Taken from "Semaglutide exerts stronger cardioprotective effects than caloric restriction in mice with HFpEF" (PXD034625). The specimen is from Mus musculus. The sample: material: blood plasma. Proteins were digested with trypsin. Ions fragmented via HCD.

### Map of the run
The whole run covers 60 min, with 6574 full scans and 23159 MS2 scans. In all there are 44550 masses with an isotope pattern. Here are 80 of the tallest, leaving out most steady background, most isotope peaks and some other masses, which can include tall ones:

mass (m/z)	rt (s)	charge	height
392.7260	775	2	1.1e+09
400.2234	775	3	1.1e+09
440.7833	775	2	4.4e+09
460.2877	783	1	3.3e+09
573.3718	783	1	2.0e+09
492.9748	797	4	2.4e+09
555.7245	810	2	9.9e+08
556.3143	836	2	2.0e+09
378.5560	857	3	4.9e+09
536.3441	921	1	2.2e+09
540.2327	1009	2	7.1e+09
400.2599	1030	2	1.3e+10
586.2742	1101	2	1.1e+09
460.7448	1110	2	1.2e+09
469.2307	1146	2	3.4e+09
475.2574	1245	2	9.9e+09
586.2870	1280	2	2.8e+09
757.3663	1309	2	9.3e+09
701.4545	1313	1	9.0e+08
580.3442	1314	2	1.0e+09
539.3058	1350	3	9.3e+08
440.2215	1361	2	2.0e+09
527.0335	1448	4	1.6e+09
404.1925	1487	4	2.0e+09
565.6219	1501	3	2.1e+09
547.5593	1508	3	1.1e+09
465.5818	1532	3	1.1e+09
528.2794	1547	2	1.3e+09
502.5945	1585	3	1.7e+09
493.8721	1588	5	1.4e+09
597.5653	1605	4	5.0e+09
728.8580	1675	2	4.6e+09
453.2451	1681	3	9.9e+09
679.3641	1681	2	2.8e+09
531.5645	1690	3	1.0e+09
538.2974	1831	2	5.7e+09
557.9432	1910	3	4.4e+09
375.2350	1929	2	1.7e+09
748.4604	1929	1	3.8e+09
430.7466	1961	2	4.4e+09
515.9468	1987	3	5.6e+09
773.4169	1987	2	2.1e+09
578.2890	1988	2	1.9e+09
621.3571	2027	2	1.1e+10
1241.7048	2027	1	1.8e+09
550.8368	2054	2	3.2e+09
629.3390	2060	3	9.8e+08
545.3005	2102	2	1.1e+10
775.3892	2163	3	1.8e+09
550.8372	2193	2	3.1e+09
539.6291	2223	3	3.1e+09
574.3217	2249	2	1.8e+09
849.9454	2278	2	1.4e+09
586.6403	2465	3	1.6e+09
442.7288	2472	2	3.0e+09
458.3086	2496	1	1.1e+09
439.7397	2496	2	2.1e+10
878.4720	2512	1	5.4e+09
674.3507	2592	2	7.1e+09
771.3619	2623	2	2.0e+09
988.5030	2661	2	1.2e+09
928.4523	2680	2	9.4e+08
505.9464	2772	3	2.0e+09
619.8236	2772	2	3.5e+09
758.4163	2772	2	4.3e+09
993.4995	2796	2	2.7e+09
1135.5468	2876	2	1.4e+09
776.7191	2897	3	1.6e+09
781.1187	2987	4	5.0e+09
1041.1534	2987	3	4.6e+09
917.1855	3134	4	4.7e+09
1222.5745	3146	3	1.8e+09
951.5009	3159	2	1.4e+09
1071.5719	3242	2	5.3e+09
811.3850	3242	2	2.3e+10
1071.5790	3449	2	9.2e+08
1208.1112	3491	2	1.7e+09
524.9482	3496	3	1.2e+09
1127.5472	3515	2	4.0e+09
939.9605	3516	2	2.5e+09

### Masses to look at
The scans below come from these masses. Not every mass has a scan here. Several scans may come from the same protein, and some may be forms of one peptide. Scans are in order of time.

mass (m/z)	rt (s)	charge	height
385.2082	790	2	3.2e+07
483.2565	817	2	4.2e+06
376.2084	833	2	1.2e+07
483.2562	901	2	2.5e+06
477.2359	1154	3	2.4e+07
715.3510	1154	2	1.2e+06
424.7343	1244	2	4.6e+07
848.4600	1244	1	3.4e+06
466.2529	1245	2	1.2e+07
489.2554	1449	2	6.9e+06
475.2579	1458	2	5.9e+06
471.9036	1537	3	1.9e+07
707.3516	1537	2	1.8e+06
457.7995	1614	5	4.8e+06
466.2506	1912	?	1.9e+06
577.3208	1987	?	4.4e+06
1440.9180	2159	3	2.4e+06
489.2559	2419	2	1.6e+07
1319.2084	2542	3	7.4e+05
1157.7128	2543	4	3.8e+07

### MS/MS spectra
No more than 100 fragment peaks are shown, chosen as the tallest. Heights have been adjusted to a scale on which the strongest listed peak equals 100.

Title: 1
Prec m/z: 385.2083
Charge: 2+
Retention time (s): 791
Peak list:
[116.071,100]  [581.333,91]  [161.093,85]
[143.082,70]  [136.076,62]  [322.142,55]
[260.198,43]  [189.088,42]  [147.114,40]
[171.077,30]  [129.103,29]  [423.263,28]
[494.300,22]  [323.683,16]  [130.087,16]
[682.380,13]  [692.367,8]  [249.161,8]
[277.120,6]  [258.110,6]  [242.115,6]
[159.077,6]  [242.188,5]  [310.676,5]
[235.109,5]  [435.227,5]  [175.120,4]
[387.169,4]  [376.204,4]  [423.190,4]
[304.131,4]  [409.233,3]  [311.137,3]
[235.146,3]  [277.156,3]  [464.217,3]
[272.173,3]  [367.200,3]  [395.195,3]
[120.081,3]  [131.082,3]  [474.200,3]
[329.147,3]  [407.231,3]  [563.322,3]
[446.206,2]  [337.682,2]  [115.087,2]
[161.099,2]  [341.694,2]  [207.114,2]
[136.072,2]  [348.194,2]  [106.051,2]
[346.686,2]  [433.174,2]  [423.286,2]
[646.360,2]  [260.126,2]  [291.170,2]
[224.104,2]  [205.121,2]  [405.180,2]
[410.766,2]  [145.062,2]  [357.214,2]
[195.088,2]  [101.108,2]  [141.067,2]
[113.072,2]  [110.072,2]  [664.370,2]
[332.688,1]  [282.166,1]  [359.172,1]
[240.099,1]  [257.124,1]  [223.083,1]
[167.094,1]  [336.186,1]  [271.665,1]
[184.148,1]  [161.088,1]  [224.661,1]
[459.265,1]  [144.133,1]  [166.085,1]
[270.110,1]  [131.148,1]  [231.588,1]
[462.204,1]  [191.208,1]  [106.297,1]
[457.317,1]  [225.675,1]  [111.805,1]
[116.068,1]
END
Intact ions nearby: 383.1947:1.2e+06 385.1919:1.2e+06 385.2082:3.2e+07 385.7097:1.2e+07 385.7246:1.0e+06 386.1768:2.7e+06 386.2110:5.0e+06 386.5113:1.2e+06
Top hit: STSAYLK
Probability: 99%
Assigned peaks: Imm-K at 101.108; y1-18 at 129.103; y1-17 at 130.087; internal SA-28 at 131.082; Imm-Y at 136.076; internal SA-18 at 141.067; y1 at 147.114; internal SA at 159.077; a2 at 161.093; b2-18 at 171.077; b2 at 189.088; internal AY-28 at 207.114; internal AY at 235.109; internal TSA-18 at 242.115; y2-18 at 242.188; internal YL-28 at 249.161; b3-18 at 258.110; internal TSA at 260.126; y2 at 260.198; internal YL at 277.156; y5-18^2 at 282.166; y5^2 at 291.170; internal SAY-18 at 304.131; internal SAY at 322.142; b4-18 at 329.147; y6-18^2 at 332.688; y6^2 at 341.694; internal AYL at 348.194; precursor-18^2 at 376.204; internal TSAY at 423.190; y3 at 423.263; internal SAYL at 435.227; y4 at 494.300; y5-18 at 563.322; y5 at 581.333; y6-18 at 664.370; y6 at 682.380

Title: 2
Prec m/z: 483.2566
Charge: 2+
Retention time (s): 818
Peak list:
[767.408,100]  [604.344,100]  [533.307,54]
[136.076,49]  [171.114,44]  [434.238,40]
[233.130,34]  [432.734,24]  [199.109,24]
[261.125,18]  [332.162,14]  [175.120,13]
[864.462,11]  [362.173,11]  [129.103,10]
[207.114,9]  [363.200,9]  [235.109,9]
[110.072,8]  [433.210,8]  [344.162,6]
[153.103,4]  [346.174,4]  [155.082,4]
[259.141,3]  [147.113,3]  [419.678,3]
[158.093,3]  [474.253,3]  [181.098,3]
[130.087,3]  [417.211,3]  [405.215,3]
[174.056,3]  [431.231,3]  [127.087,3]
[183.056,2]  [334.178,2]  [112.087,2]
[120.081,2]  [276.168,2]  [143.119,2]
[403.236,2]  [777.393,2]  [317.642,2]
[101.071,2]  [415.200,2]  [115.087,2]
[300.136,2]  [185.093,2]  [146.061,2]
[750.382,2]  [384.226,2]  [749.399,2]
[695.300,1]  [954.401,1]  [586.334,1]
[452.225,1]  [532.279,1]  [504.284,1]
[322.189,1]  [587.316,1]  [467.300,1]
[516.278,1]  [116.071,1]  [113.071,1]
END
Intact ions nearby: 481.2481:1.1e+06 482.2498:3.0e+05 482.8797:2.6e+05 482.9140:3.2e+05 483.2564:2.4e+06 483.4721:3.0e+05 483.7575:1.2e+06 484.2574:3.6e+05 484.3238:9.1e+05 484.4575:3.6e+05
Top hit: unassigned

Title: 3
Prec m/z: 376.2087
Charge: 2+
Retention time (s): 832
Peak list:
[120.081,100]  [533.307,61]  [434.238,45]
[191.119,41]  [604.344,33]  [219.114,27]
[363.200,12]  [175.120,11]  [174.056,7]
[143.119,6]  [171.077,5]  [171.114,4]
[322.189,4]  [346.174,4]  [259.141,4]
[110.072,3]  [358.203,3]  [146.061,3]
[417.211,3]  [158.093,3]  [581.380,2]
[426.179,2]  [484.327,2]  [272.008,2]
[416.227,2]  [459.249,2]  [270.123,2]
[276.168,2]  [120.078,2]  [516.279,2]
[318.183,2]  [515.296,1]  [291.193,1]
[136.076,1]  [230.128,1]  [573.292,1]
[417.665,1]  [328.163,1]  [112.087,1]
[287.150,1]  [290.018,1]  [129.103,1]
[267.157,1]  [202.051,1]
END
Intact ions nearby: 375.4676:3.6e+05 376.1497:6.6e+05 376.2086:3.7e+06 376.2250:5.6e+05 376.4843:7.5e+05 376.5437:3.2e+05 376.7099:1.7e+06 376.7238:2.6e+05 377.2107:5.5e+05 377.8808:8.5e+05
Top hit: FAVASTR
Probability: 99%
Assigned peaks: Imm-R-17 at 112.087; Imm-F at 120.081; internal AV-28 at 143.119; y1-17 at 158.093; internal AV at 171.114; y1 at 175.120; a2 at 191.119; b2 at 219.114; y2-17 at 259.141; y5^2 at 267.157; y2 at 276.168; b3 at 318.183; y3-17 at 346.174; y3 at 363.200; y4-18 at 416.227; y4-17 at 417.211; y4 at 434.238; y5-18 at 515.296; y5-17 at 516.279; y5 at 533.307; y6 at 604.344

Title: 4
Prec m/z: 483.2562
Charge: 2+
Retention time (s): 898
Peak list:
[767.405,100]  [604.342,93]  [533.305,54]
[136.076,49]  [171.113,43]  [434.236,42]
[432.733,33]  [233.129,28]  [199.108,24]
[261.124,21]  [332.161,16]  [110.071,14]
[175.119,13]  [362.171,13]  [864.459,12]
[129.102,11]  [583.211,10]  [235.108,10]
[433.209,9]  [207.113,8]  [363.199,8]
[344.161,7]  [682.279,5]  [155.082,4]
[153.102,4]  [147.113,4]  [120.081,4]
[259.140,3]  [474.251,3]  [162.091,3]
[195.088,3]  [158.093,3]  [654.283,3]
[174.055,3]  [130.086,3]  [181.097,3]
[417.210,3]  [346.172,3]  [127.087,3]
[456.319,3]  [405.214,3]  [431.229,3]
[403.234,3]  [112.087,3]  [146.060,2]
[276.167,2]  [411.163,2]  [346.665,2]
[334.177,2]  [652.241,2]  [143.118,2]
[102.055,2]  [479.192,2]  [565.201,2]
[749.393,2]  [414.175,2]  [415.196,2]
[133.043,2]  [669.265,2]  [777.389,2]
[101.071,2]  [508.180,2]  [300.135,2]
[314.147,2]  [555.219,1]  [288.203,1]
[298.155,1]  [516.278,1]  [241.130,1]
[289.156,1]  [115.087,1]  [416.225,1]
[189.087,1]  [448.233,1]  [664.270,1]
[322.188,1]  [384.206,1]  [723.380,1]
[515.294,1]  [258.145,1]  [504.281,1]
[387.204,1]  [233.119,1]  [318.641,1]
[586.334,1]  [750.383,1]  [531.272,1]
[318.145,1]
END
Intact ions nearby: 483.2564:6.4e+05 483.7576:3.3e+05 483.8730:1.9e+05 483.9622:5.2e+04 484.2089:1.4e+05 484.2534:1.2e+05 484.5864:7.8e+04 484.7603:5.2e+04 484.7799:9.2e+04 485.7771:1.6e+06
Top hit: no peptide assigned

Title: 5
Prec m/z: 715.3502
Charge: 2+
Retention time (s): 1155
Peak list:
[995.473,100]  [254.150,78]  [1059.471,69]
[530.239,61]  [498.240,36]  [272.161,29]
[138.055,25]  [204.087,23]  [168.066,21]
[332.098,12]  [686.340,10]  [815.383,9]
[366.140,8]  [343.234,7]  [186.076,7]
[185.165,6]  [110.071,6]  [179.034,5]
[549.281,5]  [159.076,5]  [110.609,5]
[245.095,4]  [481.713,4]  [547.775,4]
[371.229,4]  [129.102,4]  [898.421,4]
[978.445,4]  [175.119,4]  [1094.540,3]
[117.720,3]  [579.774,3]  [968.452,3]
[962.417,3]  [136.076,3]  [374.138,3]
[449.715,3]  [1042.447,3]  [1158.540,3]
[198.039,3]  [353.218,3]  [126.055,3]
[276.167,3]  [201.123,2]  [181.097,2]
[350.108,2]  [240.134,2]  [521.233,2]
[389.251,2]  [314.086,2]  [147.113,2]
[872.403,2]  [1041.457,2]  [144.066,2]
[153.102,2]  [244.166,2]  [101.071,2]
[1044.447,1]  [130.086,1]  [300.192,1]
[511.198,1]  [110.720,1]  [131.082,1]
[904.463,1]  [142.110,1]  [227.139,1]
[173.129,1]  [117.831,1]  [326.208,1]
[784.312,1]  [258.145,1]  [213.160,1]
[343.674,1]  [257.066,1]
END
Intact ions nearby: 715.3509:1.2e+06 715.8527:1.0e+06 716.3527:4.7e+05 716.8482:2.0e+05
Top hit: ASLVPM(ox)EHC(cam)ITR
Probability: 99%
Assigned peaks: Imm-H at 110.071; a2 at 131.082; b2 at 159.076; internal SL-28 at 173.129; y1 at 175.119; internal LV-28 at 185.165; internal SL at 201.123; internal LV at 213.160; a3 at 244.166; internal PM(ox) at 245.095; b3-18 at 254.150; b3 at 272.161; y2 at 276.167; internal SLV at 300.192; a4 at 343.234; b4-18 at 353.218; b4 at 371.229; internal PM(ox)E at 374.138; y3 at 389.251; y7-64^2 at 449.715; y7^2 at 481.713; y8-64^2 at 498.240; internal PM(ox)EH at 511.198; b9^2 at 521.233; y8^2 at 530.239; y9-64^2 at 547.775; y4 at 549.281; y9^2 at 579.774; y5 at 686.340; internal PM(ox)EHC(cam)I at 784.312; y6 at 815.383; y7-64 at 898.421; y7 at 962.417; y8-64 at 995.473; b9 at 1041.457; y8-17 at 1042.447; y8 at 1059.471; y9-64 at 1094.540; y9 at 1158.540

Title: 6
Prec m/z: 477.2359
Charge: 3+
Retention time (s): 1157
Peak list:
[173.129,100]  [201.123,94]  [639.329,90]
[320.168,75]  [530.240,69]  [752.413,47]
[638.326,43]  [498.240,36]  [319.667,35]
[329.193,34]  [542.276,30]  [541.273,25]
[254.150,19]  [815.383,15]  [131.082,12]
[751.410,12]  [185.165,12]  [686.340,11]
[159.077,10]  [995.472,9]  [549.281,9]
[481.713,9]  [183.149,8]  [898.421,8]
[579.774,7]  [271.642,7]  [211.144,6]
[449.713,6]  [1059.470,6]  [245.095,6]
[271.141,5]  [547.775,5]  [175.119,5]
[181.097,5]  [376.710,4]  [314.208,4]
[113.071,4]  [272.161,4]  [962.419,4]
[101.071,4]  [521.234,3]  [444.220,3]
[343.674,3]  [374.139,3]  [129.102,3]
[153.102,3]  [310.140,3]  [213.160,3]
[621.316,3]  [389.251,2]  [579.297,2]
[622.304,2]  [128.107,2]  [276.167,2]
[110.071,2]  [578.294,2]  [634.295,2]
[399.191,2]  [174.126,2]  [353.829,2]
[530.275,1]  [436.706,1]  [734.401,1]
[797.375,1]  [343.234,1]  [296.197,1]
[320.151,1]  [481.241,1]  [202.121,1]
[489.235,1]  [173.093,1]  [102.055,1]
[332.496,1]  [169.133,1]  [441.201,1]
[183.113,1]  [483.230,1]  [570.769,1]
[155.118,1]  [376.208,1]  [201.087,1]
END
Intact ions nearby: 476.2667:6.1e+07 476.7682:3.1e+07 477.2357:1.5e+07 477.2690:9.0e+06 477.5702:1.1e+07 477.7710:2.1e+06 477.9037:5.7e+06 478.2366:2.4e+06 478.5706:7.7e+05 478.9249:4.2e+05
The same neutral mass as scan 5, at another charge and at about the same time. Recurring here: scan 5's y4, y5, y6, y7, y7^2, y8, y8^2 and y9^2.
Top hit: ASLVPM(ox)EHC(cam)ITR
Probability: 99%
Assigned peaks: Imm-E at 102.055; Imm-H at 110.071; a2 at 131.082; b2 at 159.077; y1 at 175.119; b3-18 at 254.150; b3 at 272.161; y2 at 276.167; y5^2 at 343.674; internal PM(ox)E at 374.139; y3 at 389.251; y6-18^2 at 399.191; y7-64^2 at 449.713; y7^2 at 481.713; y8-64^2 at 498.240; b9^2 at 521.234; y8^2 at 530.240; y9-64^2 at 547.775; y4 at 549.281; y9-18^2 at 570.769; y9^2 at 579.774; y5 at 686.340; y6-18 at 797.375; y6 at 815.383; y7-64 at 898.421; y7 at 962.419; y8-64 at 995.472; y8 at 1059.470
Further peaks fit a co-eluting peptide: TVLPPDGPR (2+), giving b2 at 201.123; b3 at 314.208; y3 at 329.193; y4 at 444.220; y5 at 541.273; y6 at 638.326; y7 at 751.410

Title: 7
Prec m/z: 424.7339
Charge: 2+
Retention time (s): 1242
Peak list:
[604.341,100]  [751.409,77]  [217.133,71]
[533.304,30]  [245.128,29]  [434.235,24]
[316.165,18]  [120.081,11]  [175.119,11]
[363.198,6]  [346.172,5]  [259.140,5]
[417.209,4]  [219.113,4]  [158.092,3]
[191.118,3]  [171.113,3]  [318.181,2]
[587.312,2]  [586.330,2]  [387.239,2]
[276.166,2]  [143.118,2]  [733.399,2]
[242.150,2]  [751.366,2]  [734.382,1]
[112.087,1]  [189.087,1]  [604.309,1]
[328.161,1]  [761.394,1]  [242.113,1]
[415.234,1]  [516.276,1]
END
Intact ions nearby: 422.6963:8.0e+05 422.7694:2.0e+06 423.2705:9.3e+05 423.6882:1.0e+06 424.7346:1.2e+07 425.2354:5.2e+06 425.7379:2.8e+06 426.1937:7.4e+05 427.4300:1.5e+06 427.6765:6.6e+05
Against scan 3, the neutral mass is about 97.05 Da heavier. Shared peaks include that scan's y1, y2, y3, y4, y5 and y6. Moved by the same mass: scan 3's b2 to 316.165 (b3 here), b3 to 415.234 (b4 here).
Top hit: PFAVASTR
Probability: 99%
Assigned peaks: Imm-R-17 at 112.087; Imm-F at 120.081; internal AV-28 at 143.118; y1-17 at 158.092; internal AV at 171.113; y1 at 175.119; internal ST at 189.087; internal FA-28 at 191.118; a2 at 217.133; internal FA at 219.113; internal AVA at 242.150; b2 at 245.128; y2-17 at 259.140; y2 at 276.166; b3 at 316.165; internal FAV at 318.181; y3-17 at 346.172; y3 at 363.198; a4 at 387.239; b4 at 415.234; y4-17 at 417.209; y4 at 434.235; y5-17 at 516.276; y5 at 533.304; y6-18 at 586.330; y6-17 at 587.312; y6 at 604.341; y7-18 at 733.399; y7-17 at 734.382; y7 at 751.409

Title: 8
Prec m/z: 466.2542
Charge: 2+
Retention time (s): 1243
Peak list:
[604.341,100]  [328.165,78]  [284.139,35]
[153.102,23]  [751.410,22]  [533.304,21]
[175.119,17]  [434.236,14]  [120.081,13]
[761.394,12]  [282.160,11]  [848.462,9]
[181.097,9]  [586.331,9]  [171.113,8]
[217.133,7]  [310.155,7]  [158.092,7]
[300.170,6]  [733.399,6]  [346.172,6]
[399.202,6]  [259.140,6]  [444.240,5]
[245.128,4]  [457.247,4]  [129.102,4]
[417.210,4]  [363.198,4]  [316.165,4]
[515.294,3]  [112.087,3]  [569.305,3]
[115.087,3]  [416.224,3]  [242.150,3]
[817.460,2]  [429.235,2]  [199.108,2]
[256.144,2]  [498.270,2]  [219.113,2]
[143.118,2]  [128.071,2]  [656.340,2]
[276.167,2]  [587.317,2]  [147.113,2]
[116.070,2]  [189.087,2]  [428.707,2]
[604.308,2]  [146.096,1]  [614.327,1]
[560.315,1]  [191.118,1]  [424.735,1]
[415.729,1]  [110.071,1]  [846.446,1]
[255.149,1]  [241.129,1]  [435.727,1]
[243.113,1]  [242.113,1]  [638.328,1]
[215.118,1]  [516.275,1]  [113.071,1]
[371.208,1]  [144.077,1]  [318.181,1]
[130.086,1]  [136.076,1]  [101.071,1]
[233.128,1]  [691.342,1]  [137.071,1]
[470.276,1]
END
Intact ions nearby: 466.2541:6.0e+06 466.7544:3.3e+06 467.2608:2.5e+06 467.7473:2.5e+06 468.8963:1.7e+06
Compared with scan 7, the neutral mass is about 83.04 Da heavier. The two peak together, so the shorter may have broken off the longer in the ion source. The peaks in common include that scan's y1, y2, y3, y4, y5, y6 and y7. Shifted by that mass: scan 7's b2 to 328.165 (b3 here), b3 to 399.202 (b4 here), b4 to 498.270 (b5 here).
Top hit: T(-h2o)PFAVASTR
Probability: 90%
Assigned peaks: Imm-R-17 at 112.087; Imm-F at 120.081; internal AV-28 at 143.118; a2 at 153.102; y1-17 at 158.092; internal AV at 171.113; y1 at 175.119; b2 at 181.097; internal ST at 189.087; internal FA-28 at 191.118; internal PF-28 at 217.133; internal FA at 219.113; internal AVA at 242.150; internal PF at 245.128; y2-17 at 259.140; y2 at 276.167; a3 at 300.170; b3-18 at 310.155; internal PFA at 316.165; internal FAV at 318.181; b3 at 328.165; y3-17 at 346.172; y3 at 363.198; a4 at 371.208; b4 at 399.202; y8-18^2 at 415.729; y4-18 at 416.224; y4-17 at 417.210; y8^2 at 424.735; y4 at 434.236; precursor-18^2 at 457.247; a5 at 470.276; b5 at 498.270; y5-18 at 515.294; y5-17 at 516.275; y5 at 533.304; b6 at 569.305; y6-18 at 586.331; y6-17 at 587.317; y6 at 604.341; b7-18 at 638.328; b7 at 656.340; y7-18 at 733.399; y7 at 751.410; y8 at 848.462

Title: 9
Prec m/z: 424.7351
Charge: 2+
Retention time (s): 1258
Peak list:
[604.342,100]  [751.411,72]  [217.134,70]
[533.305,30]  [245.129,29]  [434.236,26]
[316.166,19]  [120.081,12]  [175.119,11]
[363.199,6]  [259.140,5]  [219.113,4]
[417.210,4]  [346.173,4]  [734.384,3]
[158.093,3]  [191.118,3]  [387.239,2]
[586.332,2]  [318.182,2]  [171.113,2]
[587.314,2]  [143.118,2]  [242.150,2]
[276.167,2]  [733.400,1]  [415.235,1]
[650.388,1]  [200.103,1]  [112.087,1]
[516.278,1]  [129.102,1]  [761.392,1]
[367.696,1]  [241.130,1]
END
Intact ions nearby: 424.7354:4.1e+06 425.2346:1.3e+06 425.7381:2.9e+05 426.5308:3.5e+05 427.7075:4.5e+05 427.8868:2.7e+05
Same precursor as scan 7 and at about the same time. Recurring here: that scan's b4, y1, y2, y3, y4, y5, y6 and y7.
Top hit: PFAVASTR
Probability: 99%
Assigned peaks: Imm-R-17 at 112.087; Imm-F at 120.081; internal AV-28 at 143.118; y1-17 at 158.093; internal AV at 171.113; y1 at 175.119; internal FA-28 at 191.118; a2 at 217.134; internal FA at 219.113; internal AVA at 242.150; b2 at 245.129; y2-17 at 259.140; y2 at 276.167; b3 at 316.166; internal FAV at 318.182; y3-17 at 346.173; y3 at 363.199; y7-17^2 at 367.696; a4 at 387.239; b4 at 415.235; y4-17 at 417.210; y4 at 434.236; y5-17 at 516.278; y5 at 533.305; y6-18 at 586.332; y6-17 at 587.314; y6 at 604.342; y7-18 at 733.400; y7-17 at 734.384; y7 at 751.411

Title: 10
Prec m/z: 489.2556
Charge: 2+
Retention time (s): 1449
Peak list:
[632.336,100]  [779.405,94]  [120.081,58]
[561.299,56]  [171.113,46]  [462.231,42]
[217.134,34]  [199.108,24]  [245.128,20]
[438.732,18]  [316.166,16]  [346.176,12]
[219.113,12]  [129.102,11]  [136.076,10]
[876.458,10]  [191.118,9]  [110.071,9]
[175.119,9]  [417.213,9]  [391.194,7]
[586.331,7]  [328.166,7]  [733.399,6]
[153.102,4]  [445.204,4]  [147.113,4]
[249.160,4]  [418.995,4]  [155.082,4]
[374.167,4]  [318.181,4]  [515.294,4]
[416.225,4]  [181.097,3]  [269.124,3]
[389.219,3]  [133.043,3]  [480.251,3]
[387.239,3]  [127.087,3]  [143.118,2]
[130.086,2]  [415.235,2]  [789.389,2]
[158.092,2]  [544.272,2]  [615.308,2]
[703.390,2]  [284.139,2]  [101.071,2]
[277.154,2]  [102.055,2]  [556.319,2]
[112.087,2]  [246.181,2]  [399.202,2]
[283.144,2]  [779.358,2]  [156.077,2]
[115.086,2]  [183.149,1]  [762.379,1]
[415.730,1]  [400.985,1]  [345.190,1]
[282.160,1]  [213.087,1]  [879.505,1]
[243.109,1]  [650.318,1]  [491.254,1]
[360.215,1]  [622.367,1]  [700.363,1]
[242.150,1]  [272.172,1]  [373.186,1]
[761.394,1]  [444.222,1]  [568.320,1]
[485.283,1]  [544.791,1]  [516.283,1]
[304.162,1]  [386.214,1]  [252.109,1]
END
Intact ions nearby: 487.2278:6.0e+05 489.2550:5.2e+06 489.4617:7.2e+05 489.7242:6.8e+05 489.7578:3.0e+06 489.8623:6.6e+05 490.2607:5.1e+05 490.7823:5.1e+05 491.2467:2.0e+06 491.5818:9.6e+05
Top hit: TPFAVAST(fo)R
Probability: 80%
Other contenders: TPFAVAS(fo)TR 10%
Assigned peaks (first sequence): Imm-R-17 at 112.087; Imm-F at 120.081; y1-17 at 158.092; a2 at 171.113; y1 at 175.119; b2-18 at 181.097; internal FA-28 at 191.118; b2 at 199.108; internal PF-28 at 217.134; internal FA at 219.113; internal AVA at 242.150; internal PF at 245.128; y2 at 304.162; internal PFA at 316.166; a3 at 318.181; b3-18 at 328.166; b3 at 346.176; y3-18 at 373.186; y3-17 at 374.167; a4 at 389.219; y3 at 391.194; b4-18 at 399.202; internal PFAV at 415.235; b4 at 417.213; y8^2 at 438.732; y4-18 at 444.222; y4-17 at 445.204; y4 at 462.231; precursor-18^2 at 480.251; b5 at 516.283; y5-17 at 544.272; y5 at 561.299; y6-17 at 615.308; y6 at 632.336; y7-18 at 761.394; y7-17 at 762.379; y7 at 779.405; y8 at 876.458

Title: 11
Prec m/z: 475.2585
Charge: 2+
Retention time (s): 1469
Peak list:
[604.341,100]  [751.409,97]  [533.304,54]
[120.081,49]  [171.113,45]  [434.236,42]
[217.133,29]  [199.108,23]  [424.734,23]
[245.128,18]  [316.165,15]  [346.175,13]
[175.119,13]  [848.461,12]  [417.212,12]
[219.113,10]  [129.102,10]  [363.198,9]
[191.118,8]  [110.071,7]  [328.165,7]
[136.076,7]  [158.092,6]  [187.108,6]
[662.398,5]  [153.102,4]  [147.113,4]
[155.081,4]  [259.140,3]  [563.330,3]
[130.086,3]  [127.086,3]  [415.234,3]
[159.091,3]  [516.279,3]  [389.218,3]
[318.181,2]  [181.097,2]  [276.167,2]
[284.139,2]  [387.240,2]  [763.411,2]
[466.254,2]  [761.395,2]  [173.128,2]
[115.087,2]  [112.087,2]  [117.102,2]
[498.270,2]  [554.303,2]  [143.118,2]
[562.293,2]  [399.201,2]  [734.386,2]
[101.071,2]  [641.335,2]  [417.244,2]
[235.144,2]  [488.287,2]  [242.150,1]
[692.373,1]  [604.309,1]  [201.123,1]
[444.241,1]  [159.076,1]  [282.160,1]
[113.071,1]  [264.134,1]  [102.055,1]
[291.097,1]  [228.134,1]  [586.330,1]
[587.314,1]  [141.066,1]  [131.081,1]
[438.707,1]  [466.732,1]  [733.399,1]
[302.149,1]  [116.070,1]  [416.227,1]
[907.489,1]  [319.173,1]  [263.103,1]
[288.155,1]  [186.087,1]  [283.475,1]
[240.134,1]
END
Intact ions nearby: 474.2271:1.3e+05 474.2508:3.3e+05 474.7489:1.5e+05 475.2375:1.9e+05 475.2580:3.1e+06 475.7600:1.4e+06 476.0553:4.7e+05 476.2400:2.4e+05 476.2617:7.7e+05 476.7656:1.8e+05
Against scan 8, this peptide measures about 18.01 Da heavier. Recurring here: scan 8's y2, y3, y4, y5, y6, y7, y8 and y8^2. Moved by the same mass: scan 8's b2 to 199.108, b3 to 346.175, b4 to 417.212, b5 to 516.279, b6 to 587.314.
Top hit: TPFAVASTR
Probability: 99%
Assigned peaks: Imm-R-17 at 112.087; Imm-F at 120.081; internal AS-28 at 131.081; internal AS-18 at 141.066; y1-17 at 158.092; internal AS at 159.076; a2 at 171.113; y1 at 175.119; b2-18 at 181.097; internal FA-28 at 191.118; b2 at 199.108; internal PF-28 at 217.133; internal FA at 219.113; internal AVA at 242.150; internal PF at 245.128; y2-17 at 259.140; y2 at 276.167; internal PFA at 316.165; a3 at 318.181; b3-18 at 328.165; b3 at 346.175; y3 at 363.198; a4 at 389.218; b4-18 at 399.201; internal PFAV at 415.234; y4-18 at 416.227; b4 at 417.212; y8^2 at 424.734; y4 at 434.236; precursor-18^2 at 466.254; a5 at 488.287; b5-18 at 498.270; b5 at 516.279; y5 at 533.304; y6-18 at 586.330; b6 at 587.314; y6 at 604.341; y7-18 at 733.399; y7-17 at 734.386; y7 at 751.409; y8 at 848.461

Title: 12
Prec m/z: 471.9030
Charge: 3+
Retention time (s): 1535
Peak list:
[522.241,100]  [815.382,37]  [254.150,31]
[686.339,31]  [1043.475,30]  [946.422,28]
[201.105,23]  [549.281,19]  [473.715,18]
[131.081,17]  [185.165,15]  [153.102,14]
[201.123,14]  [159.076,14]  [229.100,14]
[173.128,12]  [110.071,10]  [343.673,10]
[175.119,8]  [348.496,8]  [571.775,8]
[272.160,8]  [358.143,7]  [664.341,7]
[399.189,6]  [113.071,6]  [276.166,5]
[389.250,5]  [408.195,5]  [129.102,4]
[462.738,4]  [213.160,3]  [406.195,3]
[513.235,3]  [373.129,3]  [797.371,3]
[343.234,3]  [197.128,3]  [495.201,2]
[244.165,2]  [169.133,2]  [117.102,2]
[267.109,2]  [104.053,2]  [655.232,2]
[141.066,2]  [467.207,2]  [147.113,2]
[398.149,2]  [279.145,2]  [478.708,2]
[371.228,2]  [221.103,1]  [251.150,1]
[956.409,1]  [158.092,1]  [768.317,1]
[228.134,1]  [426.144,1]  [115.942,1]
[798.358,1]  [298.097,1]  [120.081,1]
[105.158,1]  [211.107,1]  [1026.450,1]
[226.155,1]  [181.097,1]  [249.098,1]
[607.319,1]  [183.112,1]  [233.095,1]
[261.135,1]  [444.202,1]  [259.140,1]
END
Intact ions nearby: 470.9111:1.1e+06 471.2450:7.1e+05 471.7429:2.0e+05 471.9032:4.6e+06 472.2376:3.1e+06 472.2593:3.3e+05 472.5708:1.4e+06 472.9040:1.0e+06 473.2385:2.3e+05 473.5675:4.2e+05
Against scan 5, this peptide measures about 16.00 Da lighter. The peaks in common include that scan's b3, b4, y1, y2, y3, y4, y5 and y6. Shifted by that mass, divided by the ion's charge: that scan's b9^2 to 513.235, y7 to 946.422, y7^2 to 473.715, y8 to 1043.475, y8^2 to 522.241.
Top hit: ASLVPMEHC(cam)ITR
Probability: 99%
Assigned peaks: Imm-M at 104.053; Imm-H at 110.071; a2 at 131.081; b2-18 at 141.066; y1-17 at 158.092; b2 at 159.076; internal VP-28 at 169.133; internal SL-28 at 173.128; y1 at 175.119; internal SL-18 at 183.112; internal LV-28 at 185.165; internal VP at 197.128; internal PM-28 at 201.105; internal SL at 201.123; internal LV at 213.160; internal PM at 229.100; a3 at 244.165; internal EH-18 at 249.098; b3-18 at 254.150; y2-17 at 259.140; internal EH at 267.109; b3 at 272.160; y2 at 276.166; internal HC(cam) at 298.097; a4 at 343.234; y5^2 at 343.673; internal PME at 358.143; b4 at 371.228; y3 at 389.250; internal MEH at 398.149; y6-18^2 at 399.189; y6^2 at 408.195; y7^2 at 473.715; internal PMEH at 495.201; b9^2 at 513.235; y8^2 at 522.241; y4 at 549.281; y9^2 at 571.775; internal PMEHC(cam) at 655.232; y5 at 686.339; internal PMEHC(cam)I at 768.317; y6-18 at 797.371; y6-17 at 798.358; y6 at 815.382; y7 at 946.422; y8-17 at 1026.450; y8 at 1043.475

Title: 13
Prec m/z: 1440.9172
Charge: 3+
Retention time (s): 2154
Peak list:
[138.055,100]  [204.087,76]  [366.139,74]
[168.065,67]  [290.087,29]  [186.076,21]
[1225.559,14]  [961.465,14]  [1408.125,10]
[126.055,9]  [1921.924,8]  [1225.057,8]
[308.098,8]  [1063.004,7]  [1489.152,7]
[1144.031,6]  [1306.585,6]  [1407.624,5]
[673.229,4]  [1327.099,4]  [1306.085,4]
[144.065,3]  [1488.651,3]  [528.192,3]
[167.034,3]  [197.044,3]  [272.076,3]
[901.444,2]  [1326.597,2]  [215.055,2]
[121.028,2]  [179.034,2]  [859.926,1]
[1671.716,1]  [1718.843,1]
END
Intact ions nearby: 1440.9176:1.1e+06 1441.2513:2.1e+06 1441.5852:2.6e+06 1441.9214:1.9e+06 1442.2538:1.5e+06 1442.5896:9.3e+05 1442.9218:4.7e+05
Top hit: unknown

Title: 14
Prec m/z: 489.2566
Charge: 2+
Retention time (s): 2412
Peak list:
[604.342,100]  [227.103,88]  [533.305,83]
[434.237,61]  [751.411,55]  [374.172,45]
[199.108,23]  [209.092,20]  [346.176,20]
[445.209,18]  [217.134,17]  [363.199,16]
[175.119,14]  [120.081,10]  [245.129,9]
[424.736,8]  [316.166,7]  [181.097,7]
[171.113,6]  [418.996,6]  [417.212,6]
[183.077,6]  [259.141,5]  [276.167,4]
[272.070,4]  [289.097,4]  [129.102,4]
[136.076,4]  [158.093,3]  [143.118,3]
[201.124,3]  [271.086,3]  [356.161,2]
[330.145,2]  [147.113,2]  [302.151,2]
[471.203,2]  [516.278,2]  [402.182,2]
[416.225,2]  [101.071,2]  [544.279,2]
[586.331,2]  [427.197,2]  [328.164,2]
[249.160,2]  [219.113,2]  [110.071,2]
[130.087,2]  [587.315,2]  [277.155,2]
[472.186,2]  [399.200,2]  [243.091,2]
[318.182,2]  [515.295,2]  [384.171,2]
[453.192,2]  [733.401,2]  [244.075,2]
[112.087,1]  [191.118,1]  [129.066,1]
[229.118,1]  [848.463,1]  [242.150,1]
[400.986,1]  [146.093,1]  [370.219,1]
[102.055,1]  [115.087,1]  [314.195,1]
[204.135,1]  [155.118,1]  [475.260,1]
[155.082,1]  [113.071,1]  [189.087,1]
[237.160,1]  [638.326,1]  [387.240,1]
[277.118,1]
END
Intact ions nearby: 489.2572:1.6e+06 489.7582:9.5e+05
Against scan 11, this peptide measures about 28.00 Da heavier. Shared peaks include that scan's y2, y3, y4, y5, y6, y7, y8 and y8^2. Shifted by that mass: that scan's b2 to 227.103, b3 to 374.172, b4 to 445.209, b5 to 544.279.
Top hit: (fo)-TPFAVASTR
Probability: 85%
Assigned peaks: a1 at 102.055; Imm-R-17 at 112.087; Imm-F at 120.081; internal AV-28 at 143.118; y1-17 at 158.093; internal AV at 171.113; y1 at 175.119; internal ST at 189.087; internal FA-28 at 191.118; a2 at 199.108; b2-18 at 209.092; internal PF-28 at 217.134; internal FA at 219.113; b2 at 227.103; internal AVA at 242.150; internal PF at 245.129; y2-17 at 259.141; y2 at 276.167; internal PFA at 316.166; internal FAV at 318.182; a3 at 346.176; b3-18 at 356.161; y3 at 363.199; b3 at 374.172; y4-18 at 416.225; y4-17 at 417.212; y8^2 at 424.736; b4-18 at 427.197; y4 at 434.237; b4 at 445.209; y5-18 at 515.295; y5-17 at 516.278; y5 at 533.305; b5 at 544.279; y6-18 at 586.331; y6-17 at 587.315; y6 at 604.342; y7-18 at 733.401; y7 at 751.411; y8 at 848.463

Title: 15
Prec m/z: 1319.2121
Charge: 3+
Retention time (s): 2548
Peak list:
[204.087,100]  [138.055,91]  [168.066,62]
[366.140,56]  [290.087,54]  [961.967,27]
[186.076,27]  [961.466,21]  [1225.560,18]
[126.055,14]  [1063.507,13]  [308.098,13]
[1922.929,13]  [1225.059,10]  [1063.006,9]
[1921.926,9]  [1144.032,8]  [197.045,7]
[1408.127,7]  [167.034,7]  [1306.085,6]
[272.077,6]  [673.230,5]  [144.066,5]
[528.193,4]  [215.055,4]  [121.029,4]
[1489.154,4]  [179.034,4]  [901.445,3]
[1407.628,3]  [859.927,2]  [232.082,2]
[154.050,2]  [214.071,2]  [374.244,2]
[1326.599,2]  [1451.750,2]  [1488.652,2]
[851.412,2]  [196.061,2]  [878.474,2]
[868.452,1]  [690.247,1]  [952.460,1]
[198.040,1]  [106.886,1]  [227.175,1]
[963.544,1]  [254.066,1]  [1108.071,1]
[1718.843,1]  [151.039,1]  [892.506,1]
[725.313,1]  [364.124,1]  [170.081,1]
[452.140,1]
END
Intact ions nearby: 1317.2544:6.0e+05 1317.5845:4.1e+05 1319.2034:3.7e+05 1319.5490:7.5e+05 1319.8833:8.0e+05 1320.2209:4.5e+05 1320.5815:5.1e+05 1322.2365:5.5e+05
Top hit: LLFVGPQHAGN(HexNAc4Hex5NeuGc2)YSC(cam)R
Probability: 90%
Assigned peaks: oxonium HexNAc fragment at 138.055; oxonium HexNAc fragment at 144.066; oxonium HexNAc-2H2O at 168.066; oxonium HexNAc-H2O at 186.076; oxonium HexNAc at 204.087; b2 at 227.175; oxonium NeuGc-H2O at 290.087; oxonium NeuGc at 308.098; oxonium HexHexNAc at 366.140; b3 at 374.244; oxonium Hex2HexNAc at 528.193; Y0^2 at 859.927; b8 at 892.506; Y1^2 at 961.466; Y1^2 13C at 961.967; b9 at 963.544; Y2^2 at 1063.006; Y2^2 13C at 1063.507; Y3^2 at 1144.032; Y4^2 at 1225.059; Y4^2 13C at 1225.560; Y5^2 at 1306.085; Y0 at 1718.843; Y1 at 1921.926; Y1 13C at 1922.929

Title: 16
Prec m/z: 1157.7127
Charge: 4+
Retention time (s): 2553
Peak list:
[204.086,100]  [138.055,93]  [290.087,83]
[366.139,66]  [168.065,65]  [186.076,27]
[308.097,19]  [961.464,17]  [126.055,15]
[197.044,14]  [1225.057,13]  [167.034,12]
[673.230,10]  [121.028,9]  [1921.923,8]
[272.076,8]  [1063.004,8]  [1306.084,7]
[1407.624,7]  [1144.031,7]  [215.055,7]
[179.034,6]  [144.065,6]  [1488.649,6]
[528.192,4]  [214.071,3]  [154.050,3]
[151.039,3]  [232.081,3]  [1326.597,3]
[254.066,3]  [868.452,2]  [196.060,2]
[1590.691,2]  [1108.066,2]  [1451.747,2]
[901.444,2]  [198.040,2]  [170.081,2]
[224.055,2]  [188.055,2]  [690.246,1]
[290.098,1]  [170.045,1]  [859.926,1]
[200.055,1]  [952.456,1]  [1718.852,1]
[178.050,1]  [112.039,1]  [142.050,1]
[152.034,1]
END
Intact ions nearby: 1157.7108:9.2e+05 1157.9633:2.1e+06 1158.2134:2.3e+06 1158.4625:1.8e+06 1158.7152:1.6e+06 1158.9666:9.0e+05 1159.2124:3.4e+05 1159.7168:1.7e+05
Top hit: not identified

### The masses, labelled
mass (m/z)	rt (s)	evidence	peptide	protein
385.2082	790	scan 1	STSAYLK	A1bg
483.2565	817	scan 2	unknown	-
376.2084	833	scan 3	FAVASTR	A1bg
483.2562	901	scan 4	unknown	-
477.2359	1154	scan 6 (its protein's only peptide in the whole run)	ASLVPM(ox)EHC(cam)ITR	Sparcl1 (rests on one peptide)
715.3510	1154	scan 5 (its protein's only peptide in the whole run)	ASLVPM(ox)EHC(cam)ITR	Sparcl1 (rests on one peptide)
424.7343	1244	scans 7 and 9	PFAVASTR	A1bg
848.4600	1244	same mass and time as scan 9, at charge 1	PFAVASTR	A1bg
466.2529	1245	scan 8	T(-h2o)PFAVASTR	A1bg
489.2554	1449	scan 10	TPFAVAST(fo)R (site uncertain)	A1bg
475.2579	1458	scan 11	TPFAVASTR	A1bg
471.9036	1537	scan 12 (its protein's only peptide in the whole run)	ASLVPMEHC(cam)ITR	Sparcl1 (rests on one peptide)
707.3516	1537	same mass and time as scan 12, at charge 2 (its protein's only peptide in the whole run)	ASLVPMEHC(cam)ITR	Sparcl1 (rests on one peptide)
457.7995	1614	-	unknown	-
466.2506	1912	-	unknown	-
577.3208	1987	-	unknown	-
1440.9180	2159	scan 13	unknown	-
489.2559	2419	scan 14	(fo)-TPFAVASTR	A1bg
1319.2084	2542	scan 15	LLFVGPQHAGN(HexNAc4Hex5NeuGc2)YSC(cam)R	A1bg
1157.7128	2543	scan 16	unknown	-

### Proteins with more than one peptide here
- Scans 1, 3, 7, 8, 9, 10, 11, 14 and 15: 5 peptides of Alpha-1B-glycoprotein (A1bg, Q19LI2). These scans cover residues 459-489 of its 512 residues.